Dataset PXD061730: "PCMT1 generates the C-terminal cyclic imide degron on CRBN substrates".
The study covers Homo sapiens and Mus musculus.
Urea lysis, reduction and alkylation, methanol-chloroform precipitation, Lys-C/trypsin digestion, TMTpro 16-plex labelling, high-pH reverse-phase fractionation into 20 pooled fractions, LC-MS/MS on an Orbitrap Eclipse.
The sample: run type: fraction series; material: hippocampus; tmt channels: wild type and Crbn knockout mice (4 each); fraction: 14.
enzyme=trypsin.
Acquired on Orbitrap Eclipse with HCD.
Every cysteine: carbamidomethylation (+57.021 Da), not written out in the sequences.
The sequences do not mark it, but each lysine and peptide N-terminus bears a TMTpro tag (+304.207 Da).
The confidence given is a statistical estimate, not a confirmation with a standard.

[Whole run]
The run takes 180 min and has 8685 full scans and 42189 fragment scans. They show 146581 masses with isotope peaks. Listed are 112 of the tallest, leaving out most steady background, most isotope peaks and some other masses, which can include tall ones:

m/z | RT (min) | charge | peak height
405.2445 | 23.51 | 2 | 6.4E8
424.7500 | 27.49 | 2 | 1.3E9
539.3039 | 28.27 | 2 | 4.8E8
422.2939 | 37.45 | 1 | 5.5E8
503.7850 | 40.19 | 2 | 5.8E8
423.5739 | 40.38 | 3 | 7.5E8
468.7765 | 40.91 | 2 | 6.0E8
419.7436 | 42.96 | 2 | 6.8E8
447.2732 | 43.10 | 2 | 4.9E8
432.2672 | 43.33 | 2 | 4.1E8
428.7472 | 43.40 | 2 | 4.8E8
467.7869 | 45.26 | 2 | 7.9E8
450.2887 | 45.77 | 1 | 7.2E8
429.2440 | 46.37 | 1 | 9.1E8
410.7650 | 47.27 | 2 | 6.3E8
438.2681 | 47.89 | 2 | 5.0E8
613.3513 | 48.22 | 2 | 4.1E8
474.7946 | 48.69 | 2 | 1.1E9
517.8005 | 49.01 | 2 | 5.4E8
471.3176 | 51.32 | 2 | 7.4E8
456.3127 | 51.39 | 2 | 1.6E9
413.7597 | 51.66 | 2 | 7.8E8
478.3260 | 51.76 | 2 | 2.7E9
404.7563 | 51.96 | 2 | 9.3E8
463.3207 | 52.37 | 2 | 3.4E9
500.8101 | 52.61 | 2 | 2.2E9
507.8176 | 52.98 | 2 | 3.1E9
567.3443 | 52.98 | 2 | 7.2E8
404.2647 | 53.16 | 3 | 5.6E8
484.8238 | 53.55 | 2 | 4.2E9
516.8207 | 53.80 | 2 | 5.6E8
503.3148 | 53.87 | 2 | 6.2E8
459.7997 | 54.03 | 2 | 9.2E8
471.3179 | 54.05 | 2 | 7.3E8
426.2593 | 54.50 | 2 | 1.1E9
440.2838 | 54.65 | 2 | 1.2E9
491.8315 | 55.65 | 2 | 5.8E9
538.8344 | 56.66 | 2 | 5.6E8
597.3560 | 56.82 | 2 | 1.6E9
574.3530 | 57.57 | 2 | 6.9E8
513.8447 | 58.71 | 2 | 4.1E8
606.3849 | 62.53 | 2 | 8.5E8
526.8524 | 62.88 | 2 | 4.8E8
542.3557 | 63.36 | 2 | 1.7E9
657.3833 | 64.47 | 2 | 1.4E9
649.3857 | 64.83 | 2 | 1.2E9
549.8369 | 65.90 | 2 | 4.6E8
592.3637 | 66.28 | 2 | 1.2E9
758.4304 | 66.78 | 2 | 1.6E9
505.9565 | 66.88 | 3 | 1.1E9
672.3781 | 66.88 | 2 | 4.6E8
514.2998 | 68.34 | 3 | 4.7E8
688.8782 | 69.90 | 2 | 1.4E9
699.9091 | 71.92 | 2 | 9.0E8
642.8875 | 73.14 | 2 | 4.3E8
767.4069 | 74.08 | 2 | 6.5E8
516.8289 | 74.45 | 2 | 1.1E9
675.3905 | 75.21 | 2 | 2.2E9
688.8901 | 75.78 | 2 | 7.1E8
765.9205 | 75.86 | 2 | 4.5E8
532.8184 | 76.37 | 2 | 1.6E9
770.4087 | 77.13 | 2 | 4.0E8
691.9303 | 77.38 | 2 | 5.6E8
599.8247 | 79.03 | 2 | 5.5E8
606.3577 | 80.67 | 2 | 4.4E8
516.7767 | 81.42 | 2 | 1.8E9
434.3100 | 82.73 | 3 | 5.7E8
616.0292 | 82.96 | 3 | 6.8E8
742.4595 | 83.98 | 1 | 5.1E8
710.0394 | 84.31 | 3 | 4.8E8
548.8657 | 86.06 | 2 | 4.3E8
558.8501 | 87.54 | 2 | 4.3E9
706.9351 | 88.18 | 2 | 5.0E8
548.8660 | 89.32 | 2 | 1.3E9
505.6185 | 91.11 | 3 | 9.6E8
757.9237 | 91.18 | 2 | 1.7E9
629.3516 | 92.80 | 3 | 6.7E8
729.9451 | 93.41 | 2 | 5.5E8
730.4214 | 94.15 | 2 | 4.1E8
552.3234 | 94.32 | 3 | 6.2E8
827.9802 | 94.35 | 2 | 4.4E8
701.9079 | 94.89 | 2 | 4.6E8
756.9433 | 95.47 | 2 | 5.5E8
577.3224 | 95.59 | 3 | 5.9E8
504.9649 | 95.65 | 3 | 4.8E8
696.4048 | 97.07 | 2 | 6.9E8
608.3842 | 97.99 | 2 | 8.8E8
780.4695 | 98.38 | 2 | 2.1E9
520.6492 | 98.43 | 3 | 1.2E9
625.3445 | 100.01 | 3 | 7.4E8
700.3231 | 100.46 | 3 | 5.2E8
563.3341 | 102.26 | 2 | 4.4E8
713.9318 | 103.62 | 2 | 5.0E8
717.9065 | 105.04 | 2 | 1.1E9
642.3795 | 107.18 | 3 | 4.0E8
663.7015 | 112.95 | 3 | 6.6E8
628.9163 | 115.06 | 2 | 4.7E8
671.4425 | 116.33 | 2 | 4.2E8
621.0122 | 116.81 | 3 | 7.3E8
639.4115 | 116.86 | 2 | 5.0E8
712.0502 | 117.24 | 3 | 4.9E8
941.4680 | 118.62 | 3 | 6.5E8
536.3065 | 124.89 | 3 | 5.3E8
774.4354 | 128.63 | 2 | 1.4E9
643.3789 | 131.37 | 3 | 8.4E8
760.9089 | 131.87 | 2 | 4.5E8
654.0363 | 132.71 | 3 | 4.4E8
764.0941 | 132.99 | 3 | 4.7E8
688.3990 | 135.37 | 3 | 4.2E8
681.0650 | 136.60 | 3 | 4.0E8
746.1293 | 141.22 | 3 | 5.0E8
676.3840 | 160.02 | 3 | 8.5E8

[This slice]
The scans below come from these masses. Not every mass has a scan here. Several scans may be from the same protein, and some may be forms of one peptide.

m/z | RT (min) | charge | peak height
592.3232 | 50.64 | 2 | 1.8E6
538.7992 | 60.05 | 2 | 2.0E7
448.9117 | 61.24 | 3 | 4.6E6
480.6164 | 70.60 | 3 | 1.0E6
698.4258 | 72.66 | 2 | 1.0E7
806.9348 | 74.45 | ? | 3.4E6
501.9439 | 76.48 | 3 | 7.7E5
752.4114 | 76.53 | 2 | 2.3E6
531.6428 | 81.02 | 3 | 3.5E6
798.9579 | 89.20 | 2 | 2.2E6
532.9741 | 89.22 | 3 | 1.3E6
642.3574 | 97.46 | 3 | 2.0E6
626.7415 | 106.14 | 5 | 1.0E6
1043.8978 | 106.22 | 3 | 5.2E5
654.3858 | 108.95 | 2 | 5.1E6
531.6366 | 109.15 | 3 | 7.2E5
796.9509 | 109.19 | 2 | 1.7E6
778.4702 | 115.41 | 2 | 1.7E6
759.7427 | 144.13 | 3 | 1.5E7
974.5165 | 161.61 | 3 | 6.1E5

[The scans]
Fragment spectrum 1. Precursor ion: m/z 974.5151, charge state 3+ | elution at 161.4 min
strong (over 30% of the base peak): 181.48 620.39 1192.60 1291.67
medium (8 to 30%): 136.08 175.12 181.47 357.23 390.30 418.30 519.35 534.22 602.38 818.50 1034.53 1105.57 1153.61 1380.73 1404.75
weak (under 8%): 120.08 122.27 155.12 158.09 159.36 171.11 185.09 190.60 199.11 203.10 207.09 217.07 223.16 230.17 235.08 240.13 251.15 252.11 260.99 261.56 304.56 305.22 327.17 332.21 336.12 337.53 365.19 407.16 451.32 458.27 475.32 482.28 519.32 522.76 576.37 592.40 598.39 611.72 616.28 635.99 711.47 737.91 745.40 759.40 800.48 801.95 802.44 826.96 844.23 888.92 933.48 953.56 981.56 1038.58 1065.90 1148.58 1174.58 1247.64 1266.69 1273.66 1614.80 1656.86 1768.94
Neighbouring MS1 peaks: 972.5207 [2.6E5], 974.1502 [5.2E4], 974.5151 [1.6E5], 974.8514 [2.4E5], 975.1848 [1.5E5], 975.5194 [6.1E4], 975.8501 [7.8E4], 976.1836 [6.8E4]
ID: LTTPTYGDLNHLVSATMSGVTTS[Dehydrated]LR (more likely than not); alternatively LTTPTYGDLNHLVSATMSGVTT[Dehydrated]SLR (less likely)
Positional isomers that this scan does not fully resolve.
Fragment matches for the leading candidate:
y1 175.12
y3 357.23
y4 458.27
y8 802.44
y9 933.48
y10 1034.53
y11 1105.57
y12 1192.60
y13 1291.67
y14 1404.75
y17 1768.94
b1 418.30
b2 519.35
b3 620.39
b5 818.50
b6 981.56
b7 1038.58
b8 1153.61
b9 1266.69
b10 1380.73
b11++ 759.40
y1-NH3 158.09
y12-H2O 1174.58
y13-H2O 1273.66
b3-H2O 602.38
b5-H2O 800.48
a1 390.30
a3 592.40
a6 953.56
internal-TP-CO 171.11
internal-TP 199.11
internal-TT 203.10
internal-HL-CO 223.16
internal-HL 251.15
internal-NH 252.11
internal-YGD 336.12
internal-LNH 365.19
internal-PTYGD 534.22
immonium Y 136.08
tag ion 305.22

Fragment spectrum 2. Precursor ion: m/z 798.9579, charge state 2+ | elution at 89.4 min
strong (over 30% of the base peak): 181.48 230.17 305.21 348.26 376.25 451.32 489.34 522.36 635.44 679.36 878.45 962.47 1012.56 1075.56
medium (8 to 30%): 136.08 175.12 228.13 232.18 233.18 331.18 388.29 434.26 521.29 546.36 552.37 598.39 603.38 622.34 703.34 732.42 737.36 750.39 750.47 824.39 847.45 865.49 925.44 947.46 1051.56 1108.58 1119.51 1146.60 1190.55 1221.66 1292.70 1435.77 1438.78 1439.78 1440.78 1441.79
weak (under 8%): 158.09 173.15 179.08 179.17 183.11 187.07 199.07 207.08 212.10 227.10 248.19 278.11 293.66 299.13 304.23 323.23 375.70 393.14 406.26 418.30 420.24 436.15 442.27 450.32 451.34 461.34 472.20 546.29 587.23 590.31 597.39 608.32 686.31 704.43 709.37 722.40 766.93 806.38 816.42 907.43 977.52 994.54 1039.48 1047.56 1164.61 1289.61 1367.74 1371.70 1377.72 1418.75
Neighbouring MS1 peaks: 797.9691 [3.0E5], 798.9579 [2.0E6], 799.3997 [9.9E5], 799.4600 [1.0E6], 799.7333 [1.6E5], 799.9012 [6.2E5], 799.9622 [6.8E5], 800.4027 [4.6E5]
ID: ALGGEDDLAK (almost certain)
Fragment matches:
y1 451.32
y2 522.36
y3 635.44
y4 750.47
y5 865.49
y6 994.54
y7 1051.56
y8 1108.58
y9 1221.66
b1 376.25
b2 489.34
b3 546.36
b4 603.38
b5 732.42
b6 847.45
b7 962.47
b8 1075.56
b9 1146.60
a1 348.26
a2 461.34
a5 704.43
a8 1047.56
internal-GE 187.07
internal-LGG 228.13
tag ion 305.21

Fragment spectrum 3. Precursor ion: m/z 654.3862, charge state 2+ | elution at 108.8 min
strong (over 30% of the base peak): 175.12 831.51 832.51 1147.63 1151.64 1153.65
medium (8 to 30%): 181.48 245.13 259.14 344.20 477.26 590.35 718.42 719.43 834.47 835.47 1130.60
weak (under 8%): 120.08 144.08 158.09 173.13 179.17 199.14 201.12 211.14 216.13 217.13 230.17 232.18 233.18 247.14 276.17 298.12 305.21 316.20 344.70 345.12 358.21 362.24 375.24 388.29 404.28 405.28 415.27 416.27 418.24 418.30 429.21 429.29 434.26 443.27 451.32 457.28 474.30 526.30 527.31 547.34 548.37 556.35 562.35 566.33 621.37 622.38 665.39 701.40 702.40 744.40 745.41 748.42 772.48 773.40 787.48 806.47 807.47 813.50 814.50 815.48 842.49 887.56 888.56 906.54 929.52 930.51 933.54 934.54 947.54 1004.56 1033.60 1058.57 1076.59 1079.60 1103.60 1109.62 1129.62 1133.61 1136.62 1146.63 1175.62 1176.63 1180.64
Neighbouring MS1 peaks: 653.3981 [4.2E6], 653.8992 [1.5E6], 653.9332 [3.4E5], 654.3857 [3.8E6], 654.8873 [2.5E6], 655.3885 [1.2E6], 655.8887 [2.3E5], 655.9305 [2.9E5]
ID: GDLPFVVTR (almost certain)
Fragment matches:
y1 175.12
y2 276.17
y3 375.24
y4 474.30
y5 621.37
y6 718.42
y7 831.51
b1 362.24
b2 477.26
b3 590.35
b5 834.47
b6 933.54
y1-NH3 158.09
y2-NH3 259.14
y3-NH3 358.21
y4-NH3 457.28
y6-NH3 701.40
y7-H2O 813.50
a3 562.35
a5 806.47
internal-PFV 344.20
internal-PFVV 443.27
immonium F 120.08
tag ion 305.21

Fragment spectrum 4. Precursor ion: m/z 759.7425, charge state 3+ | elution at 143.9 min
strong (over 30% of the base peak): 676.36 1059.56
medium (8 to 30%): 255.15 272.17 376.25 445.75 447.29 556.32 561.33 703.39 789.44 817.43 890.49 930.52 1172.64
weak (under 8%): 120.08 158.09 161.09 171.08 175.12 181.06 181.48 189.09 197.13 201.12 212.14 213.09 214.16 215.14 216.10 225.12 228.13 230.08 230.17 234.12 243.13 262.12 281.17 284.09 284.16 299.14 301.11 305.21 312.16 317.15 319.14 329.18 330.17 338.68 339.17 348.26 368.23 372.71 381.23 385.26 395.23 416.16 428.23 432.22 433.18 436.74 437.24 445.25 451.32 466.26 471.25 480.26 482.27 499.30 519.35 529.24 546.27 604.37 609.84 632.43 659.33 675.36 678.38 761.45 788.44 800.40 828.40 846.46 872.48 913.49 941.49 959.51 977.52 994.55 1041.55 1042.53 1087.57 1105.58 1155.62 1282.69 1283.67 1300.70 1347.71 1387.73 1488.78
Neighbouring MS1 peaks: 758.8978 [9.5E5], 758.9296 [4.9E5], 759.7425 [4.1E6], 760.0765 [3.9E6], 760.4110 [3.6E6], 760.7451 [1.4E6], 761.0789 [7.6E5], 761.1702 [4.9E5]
ID: AANDITSQLEINFGNLPR (highly likely)
Fragment matches:
y1 175.12
y2 272.17
y3 385.26
y4 499.30
y5 556.32
y6 703.39
y7 817.43
y8 930.52
y9 1059.56
y10 1172.64
y11 1300.70
y12 1387.73
y13 1488.78
b1 376.25
b2 447.29
b3 561.33
b4 676.36
b5 789.44
b6 890.49
b7 977.52
b8 1105.58
b10 1347.71
y1-NH3 158.09
y2-NH3 255.15
y3-NH3 368.23
y4-NH3 482.27
y7-NH3 800.40
y8-NH3 913.49
y9-H2O 1041.55
y9-NH3 1042.53
y10-NH3 1155.62
y11-H2O 1282.69
y11-NH3 1283.67
b4-NH3 659.33
b6-H2O 872.48
b7-H2O 959.51
b8-H2O 1087.57
a1 348.26
a5 761.45
internal-TS-CO 161.09
internal-TS-H2O 171.08
internal-TS 189.09
internal-IT-H2O 197.13
internal-IT 215.14
internal-SQ 216.10
internal-LE-H2O 225.12
internal-IN 228.13
internal-ND 230.08
internal-NF-CO 234.12
internal-LE 243.13
internal-NF 262.12
internal-TSQ-H2O 299.14
internal-AND 301.11
internal-DIT-H2O 312.16
internal-TSQ 317.15
internal-NFG 319.14
internal-SQL 329.18
internal-DIT 330.17
internal-INFG 432.22
internal-NFGN 433.18
immonium F 120.08
tag ion 305.21

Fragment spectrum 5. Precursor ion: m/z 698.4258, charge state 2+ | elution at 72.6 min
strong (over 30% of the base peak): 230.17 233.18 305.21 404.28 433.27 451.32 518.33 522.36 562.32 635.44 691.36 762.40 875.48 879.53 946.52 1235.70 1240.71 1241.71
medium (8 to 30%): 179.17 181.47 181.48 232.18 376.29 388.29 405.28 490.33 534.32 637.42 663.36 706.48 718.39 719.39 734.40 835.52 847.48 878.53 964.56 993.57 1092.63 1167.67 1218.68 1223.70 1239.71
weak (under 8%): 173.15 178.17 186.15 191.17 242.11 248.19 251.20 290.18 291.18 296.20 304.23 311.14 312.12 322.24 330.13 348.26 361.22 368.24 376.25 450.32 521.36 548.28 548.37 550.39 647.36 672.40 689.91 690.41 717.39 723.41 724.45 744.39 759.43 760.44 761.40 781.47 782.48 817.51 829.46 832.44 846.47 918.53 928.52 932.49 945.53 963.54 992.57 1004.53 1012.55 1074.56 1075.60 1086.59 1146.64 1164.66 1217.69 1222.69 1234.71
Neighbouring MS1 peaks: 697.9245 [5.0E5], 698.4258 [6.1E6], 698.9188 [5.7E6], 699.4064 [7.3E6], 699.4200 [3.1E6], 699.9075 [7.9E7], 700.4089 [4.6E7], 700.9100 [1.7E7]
ID: VNPGSSVK (almost certain)
Fragment matches:
y1 451.32
y2 550.39
y3 637.42
y4 724.45
y5 781.47
y6 878.53
y7 992.57
b1 404.28
b2 518.33
b4 672.40
b5 759.43
b6 846.47
b7 945.53
a1 376.29
a2 490.33
parent-NH3++ 689.91
tag ion 305.21
parent-NH3++ M+1 690.41

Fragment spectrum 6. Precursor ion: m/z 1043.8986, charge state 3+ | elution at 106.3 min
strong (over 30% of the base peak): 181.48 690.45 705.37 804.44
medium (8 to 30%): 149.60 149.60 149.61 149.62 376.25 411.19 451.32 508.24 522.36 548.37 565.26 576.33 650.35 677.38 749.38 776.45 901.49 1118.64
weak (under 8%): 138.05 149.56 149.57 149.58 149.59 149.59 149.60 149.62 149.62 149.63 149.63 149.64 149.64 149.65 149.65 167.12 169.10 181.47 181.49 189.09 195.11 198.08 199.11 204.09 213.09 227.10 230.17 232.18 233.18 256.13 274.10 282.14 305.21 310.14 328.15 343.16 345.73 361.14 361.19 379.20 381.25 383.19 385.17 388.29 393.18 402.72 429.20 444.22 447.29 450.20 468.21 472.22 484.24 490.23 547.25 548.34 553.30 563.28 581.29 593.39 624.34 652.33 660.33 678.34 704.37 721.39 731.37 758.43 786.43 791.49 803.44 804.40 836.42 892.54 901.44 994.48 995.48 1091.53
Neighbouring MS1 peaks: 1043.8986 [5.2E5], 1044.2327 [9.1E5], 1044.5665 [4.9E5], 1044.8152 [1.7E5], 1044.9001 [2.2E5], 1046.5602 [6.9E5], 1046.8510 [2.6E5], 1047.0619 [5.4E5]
ID: AAEEVPPPSEGLASTATVPETTPAAK (almost certain)
Fragment matches:
y1 451.32
y2 522.36
y3 593.39
y4 690.45
y4++ 345.73
y5 791.49
y6 892.54
y8 1118.64
b1 376.25
b2 447.29
b3 576.33
b4 705.37
b5 804.44
b6 901.49
b5-H2O 786.43
a3 548.34
a4 677.38
a5 776.45
internal-PP-CO 167.12
internal-PA 169.10
internal-ST 189.09
internal-PP 195.11
internal-TP 199.11
internal-PE 227.10
internal-SEG 274.10
internal-PPS 282.14
internal-PET-H2O 310.14
internal-PET 328.15
internal-PPPS 379.20
internal-PPSE 411.19
internal-AEEV 429.20
internal-PPSEG 468.21
internal-PSEGL 484.24
internal-PPPSE 508.24
internal-PPPSEG 565.26
internal-PPSEGL 581.29
tag ion 305.21

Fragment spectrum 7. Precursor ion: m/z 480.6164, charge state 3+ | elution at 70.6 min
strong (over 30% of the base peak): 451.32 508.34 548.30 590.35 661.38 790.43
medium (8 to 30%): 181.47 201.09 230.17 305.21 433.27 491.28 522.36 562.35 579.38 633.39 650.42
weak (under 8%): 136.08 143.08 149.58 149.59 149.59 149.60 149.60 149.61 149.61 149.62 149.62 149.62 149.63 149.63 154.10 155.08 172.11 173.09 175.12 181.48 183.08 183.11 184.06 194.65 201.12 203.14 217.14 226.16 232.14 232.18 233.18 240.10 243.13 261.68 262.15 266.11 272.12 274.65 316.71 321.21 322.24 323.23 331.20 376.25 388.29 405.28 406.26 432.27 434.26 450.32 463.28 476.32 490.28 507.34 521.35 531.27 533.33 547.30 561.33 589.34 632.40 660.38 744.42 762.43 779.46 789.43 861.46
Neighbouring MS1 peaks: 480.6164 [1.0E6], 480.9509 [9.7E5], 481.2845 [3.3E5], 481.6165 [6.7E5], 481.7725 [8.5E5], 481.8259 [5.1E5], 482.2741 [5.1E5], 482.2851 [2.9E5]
ID: QDLEQAK (almost certain)
Fragment matches:
y1 451.32
y1++ 226.16
y2 522.36
y2++ 261.68
y3 650.42
y4 779.46
b1 433.27
b2 548.30
b3 661.38
b4 790.43
y3-H2O 632.40
y4-NH3 762.43
b2-NH3 531.27
a1 405.28
a3 633.39
internal-LE 243.13
tag ion 305.21

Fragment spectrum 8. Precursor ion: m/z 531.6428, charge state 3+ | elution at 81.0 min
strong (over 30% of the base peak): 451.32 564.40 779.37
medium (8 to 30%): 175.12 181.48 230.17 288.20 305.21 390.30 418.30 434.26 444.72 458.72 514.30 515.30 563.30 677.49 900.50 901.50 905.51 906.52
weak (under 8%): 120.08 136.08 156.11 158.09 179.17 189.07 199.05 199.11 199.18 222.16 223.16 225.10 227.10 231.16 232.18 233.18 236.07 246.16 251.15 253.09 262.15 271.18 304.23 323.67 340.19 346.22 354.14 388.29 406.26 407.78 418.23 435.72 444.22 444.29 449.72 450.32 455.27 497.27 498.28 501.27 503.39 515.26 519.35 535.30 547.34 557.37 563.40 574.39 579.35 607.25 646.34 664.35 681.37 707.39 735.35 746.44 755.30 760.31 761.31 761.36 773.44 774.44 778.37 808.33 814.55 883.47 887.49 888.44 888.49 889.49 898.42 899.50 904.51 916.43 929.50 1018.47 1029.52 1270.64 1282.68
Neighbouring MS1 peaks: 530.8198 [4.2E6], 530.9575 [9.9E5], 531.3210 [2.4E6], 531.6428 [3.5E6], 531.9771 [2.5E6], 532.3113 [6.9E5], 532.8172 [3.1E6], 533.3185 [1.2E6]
ID: EETDHLIK (almost certain)
Fragment matches:
y1 451.32
y2 564.40
y3 677.49
y4 814.55
y4++ 407.78
b1 434.26
b2 563.30
b3 664.35
b4 779.37
b5 916.43
b5++ 458.72
b6 1029.52
b6++ 515.26
b3-H2O 646.34
b4-H2O 761.36
b5-H2O 898.42
b5-H2O++ 449.72
a1 406.26
a2 535.30
a5 888.44
internal-HL-CO 223.16
internal-DH-CO 225.10
internal-HL 251.15
internal-DH 253.09
internal-TDH 354.14
tag ion 305.21

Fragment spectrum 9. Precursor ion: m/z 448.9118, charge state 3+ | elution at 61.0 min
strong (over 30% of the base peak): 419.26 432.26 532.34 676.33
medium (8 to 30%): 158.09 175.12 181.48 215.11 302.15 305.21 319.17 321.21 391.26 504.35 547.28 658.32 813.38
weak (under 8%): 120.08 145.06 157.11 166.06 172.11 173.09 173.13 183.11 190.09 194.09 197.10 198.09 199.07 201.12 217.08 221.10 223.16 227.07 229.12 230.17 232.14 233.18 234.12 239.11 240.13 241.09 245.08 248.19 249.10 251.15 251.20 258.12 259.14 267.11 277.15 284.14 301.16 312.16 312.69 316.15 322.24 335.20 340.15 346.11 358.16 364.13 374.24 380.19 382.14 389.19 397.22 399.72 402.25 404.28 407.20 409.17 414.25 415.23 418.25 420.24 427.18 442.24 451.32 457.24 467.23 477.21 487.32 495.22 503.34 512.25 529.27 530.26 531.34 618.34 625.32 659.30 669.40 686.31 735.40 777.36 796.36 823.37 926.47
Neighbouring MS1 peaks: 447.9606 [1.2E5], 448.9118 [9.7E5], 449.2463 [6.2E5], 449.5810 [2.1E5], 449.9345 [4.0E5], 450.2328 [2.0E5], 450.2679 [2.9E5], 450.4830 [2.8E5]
ID: NLHEDLSGR (almost certain)
Fragment matches:
y1 175.12
y2 232.14
y3 319.17
y4 432.26
y5 547.28
y6 676.33
y7 813.38
y7++ 407.20
y8 926.47
b1 419.26
b2 532.34
b3 669.40
b3++ 335.20
b4++ 399.72
b5++ 457.24
y1-H2O 157.11
y1-NH3 158.09
y2-NH3 215.11
y3-H2O 301.16
y3-NH3 302.15
y4-H2O 414.25
y4-NH3 415.23
y5-H2O 529.27
y5-NH3 530.26
y6-H2O 658.32
y6-NH3 659.30
y7-NH3 796.36
a1 391.26
a2 504.35
internal-SG 145.06
internal-LS-CO 173.13
internal-LS-H2O 183.11
internal-LS 201.12
internal-ED-CO 217.08
internal-LH-CO 223.16
internal-ED-H2O 227.07
internal-DL 229.12
internal-HE-CO 239.11
internal-ED 245.08
internal-HE-H2O 249.10
internal-LH 251.15
internal-HE 267.11
internal-DLS 316.15
internal-EDL-H2O 340.15
internal-EDL 358.16
internal-HED-H2O 364.13
internal-LHE 380.19
internal-HED 382.14
internal-LHED 495.22
tag ion 305.21

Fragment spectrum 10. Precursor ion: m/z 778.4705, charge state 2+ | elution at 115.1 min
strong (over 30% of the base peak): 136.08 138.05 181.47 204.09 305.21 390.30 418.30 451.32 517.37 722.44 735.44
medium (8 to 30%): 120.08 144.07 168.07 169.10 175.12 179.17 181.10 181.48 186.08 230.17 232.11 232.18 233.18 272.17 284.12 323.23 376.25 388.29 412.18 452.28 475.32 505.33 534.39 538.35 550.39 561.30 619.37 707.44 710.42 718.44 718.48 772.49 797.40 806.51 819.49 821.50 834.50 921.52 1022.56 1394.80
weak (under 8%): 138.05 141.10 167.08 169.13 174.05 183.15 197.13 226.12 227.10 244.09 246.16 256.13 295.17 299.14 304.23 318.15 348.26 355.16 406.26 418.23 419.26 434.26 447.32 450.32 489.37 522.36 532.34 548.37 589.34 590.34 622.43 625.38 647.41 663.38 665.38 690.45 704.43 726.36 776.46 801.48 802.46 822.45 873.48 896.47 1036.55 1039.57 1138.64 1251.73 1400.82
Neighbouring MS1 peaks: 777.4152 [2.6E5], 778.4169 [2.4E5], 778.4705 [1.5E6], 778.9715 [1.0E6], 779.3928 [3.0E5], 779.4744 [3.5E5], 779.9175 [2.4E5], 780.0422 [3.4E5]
ID: LVW[Dioxidation]VPSSK (highly likely)
Fragment matches:
y1 451.32
y2 538.35
y3 625.38
y4 722.44
y5 821.50
y6 1039.57
y7 1138.64
b1 418.30
b2 517.37
b3 735.44
b4 834.50
y4-H2O 704.43
a1 390.30
a2 489.37
a3 707.44
a4 806.51
tag ion 305.21

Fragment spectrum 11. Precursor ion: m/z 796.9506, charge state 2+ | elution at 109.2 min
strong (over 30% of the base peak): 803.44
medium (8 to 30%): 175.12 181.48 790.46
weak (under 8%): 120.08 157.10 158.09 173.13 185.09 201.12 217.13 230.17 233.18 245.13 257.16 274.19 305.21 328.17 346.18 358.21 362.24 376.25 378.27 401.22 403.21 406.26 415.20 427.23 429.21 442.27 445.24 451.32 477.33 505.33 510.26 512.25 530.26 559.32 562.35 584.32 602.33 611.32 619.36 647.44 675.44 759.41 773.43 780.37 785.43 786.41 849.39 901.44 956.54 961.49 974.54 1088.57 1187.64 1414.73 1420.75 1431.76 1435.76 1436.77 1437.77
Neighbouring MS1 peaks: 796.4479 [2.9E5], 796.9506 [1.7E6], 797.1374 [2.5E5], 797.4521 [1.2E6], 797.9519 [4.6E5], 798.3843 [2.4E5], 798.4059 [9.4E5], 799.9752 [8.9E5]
ID: TVGIDPSPFTVR (almost certain)
Fragment matches:
y1 175.12
y2 274.19
y5 619.36
y7 803.44
y10 1088.57
y11 1187.64
b1 406.26
b2 505.33
b3 562.35
b4 675.44
b5 790.46
b7 974.54
y1-NH3 158.09
y2-NH3 257.16
y3-NH3 358.21
y5-NH3 602.33
y7-H2O 785.43
y7-NH3 786.41
y8-NH3 901.44
b7-H2O 956.54
a1 378.27
a2 477.33
a4 647.44
internal-VG 157.10
internal-TV-CO 173.13
internal-PS 185.09
internal-TV 201.12
internal-PF-CO 217.13
internal-PF 245.13
internal-PFT-H2O 328.17
internal-PFT 346.18
internal-PSPF 429.21
internal-PFTV 445.24
internal-PSPFT 530.26
immonium F 120.08
tag ion 305.21

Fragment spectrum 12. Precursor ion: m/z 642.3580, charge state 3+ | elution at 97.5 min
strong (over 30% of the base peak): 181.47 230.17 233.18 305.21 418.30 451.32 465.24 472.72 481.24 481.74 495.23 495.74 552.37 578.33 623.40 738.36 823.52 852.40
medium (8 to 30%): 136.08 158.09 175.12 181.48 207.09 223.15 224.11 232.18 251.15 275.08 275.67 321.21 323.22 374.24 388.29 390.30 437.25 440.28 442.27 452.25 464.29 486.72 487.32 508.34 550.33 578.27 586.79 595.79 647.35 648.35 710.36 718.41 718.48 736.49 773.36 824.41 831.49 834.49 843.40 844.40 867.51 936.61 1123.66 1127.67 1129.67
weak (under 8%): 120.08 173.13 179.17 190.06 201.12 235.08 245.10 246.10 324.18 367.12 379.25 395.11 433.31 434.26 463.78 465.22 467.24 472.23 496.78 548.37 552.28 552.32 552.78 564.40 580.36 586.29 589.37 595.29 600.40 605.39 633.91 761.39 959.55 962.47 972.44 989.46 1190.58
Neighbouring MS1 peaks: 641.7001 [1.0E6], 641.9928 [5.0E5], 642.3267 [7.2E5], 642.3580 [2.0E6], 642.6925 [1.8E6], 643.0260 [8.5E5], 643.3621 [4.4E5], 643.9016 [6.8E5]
ID: CICNHLSLATK (almost certain)
Fragment matches:
y1 451.32
y2 552.37
y3 623.40
y4 736.49
y5 823.52
y6 936.61
b1 465.24
b2 578.33
b3 738.36
b4 852.40
b5 989.46
b5++ 495.23
b7++ 595.29
y1-H2O 433.31
y3-H2O 605.39
y4-H2O 718.48
b5-NH3 972.44
b5-NH3++ 486.72
b7-H2O++ 586.29
a1 437.25
a2 550.33
a3 710.36
a4 824.41
tag ion 305.21
b5++ M+1 495.74

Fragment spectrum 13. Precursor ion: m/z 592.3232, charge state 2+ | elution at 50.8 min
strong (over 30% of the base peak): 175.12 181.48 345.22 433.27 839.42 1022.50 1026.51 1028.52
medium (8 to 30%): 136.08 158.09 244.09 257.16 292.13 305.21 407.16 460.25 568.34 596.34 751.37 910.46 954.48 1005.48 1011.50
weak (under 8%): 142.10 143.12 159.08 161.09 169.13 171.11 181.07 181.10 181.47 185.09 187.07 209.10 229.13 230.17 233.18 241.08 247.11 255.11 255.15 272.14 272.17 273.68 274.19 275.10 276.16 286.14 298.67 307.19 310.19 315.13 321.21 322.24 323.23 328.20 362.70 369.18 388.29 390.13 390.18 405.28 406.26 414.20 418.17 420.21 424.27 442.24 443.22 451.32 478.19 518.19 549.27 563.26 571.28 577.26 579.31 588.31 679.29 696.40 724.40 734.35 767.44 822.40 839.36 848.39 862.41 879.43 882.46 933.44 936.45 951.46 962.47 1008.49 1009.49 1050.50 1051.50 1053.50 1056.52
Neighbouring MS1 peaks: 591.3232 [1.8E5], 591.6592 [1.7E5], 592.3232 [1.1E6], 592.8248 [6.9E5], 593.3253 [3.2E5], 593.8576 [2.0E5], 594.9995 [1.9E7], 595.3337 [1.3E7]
ID: QYQDAVR (almost certain)
Fragment matches:
y1 175.12
y2 274.19
y3 345.22
y4 460.25
y5 588.31
y6 751.37
b1 433.27
b2 596.34
b3 724.40
b4 839.42
b5 910.46
y1-NH3 158.09
y2-NH3 257.16
y3-NH3 328.20
y4-H2O 442.24
y4-NH3 443.22
y5-NH3 571.28
y6-NH3 734.35
b2-NH3 579.31
b4-NH3 822.40
a1 405.28
a2 568.34
a3 696.40
a5 882.46
internal-AV-CO 143.12
internal-DA-CO 159.08
internal-AV 171.11
internal-DA 187.07
internal-QD 244.09
internal-DAV 286.14
internal-YQ 292.13
internal-QDA 315.13
internal-YQD 407.16
internal-QDAV 414.20
internal-YQDA 478.19
immonium Y 136.08
tag ion 305.21

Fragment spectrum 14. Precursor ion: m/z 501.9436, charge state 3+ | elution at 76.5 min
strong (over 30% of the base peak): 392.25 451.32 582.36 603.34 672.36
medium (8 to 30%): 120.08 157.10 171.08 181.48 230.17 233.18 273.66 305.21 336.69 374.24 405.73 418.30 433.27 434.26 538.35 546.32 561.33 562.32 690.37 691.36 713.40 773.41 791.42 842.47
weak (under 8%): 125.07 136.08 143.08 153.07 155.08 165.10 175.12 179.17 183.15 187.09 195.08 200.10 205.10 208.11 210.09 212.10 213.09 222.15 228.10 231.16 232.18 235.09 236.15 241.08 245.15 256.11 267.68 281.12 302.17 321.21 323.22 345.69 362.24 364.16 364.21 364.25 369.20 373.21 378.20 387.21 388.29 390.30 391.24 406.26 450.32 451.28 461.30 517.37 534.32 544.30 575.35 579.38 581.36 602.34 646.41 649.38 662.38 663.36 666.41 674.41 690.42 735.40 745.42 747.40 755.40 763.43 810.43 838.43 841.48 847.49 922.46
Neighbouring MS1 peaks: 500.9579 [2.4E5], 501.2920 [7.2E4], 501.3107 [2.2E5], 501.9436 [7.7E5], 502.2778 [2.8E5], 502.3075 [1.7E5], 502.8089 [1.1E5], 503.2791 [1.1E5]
ID: SPGGSTMMK (almost certain)
Fragment matches:
y1 451.32
y2 582.36
y3 713.40
b1 392.25
b3 546.32
b4 603.34
b5 690.37
b6 791.42
b7 922.46
b5-H2O 672.36
b6-H2O 773.41
a1 364.25
a2 461.30
a4 575.35
a5 662.38
a6 763.43
internal-PG 155.08
internal-PGG 212.10
tag ion 305.21

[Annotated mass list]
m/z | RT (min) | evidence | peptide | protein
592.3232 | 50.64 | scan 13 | QYQDAVR | Cc2d1b
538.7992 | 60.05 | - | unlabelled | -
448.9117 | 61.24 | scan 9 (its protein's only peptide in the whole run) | NLHEDLSGR | Ppp1r21 (rests on one peptide)
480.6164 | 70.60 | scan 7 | QDLEQAK | Cc2d1b
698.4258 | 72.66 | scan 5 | VNPGSSVK | Scn1a
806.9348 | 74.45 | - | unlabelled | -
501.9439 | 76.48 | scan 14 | SPGGSTMMK | Palm
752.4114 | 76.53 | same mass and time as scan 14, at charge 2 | SPGGSTMMK | Palm
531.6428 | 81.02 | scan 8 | EETDHLIK | Mtmr12
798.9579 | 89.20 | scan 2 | ALGGEDDLAK | Mtmr12
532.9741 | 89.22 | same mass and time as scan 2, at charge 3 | ALGGEDDLAK | Mtmr12
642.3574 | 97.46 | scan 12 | CICNHLSLATK | Scrn1
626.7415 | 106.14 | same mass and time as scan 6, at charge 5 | AAEEVPPPSEGLASTATVPETTPAAK | Casc3
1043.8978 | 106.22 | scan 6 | AAEEVPPPSEGLASTATVPETTPAAK | Casc3
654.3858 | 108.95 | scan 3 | GDLPFVVTR | Myh9
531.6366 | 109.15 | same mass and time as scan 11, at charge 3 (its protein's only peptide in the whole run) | TVGIDPSPFTVR | Fig4 (rests on one peptide)
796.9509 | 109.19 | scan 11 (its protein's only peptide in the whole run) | TVGIDPSPFTVR | Fig4 (rests on one peptide)
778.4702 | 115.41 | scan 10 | LVW[Dioxidation]VPSSK | Myh9
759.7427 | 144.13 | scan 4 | AANDITSQLEINFGNLPR | -
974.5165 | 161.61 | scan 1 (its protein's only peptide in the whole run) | LTTPTYGDLNHLVSATMSGVTTS[Dehydrated]LR (site uncertain) | Tubb6 (rests on one peptide)

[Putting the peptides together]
- Scans 2 and 8: 2 peptides of Myotubularin-related protein 12 (Mtmr12, Q80TA6). These scans cover residues 581-588 and 727-736 of its 747 residues.
- Scans 3 and 10: 2 peptides of Myosin-9 (Myh9, Q8VDD5). These scans cover residues 31-38 and 1924-1932 of its 1960 residues.
- Scans 7 and 13: 2 peptides of Coiled-coil and C2 domain-containing protein 1B (Cc2d1b, Q8BRN9). These scans cover residues 418-424 and 548-554 of its 848 residues.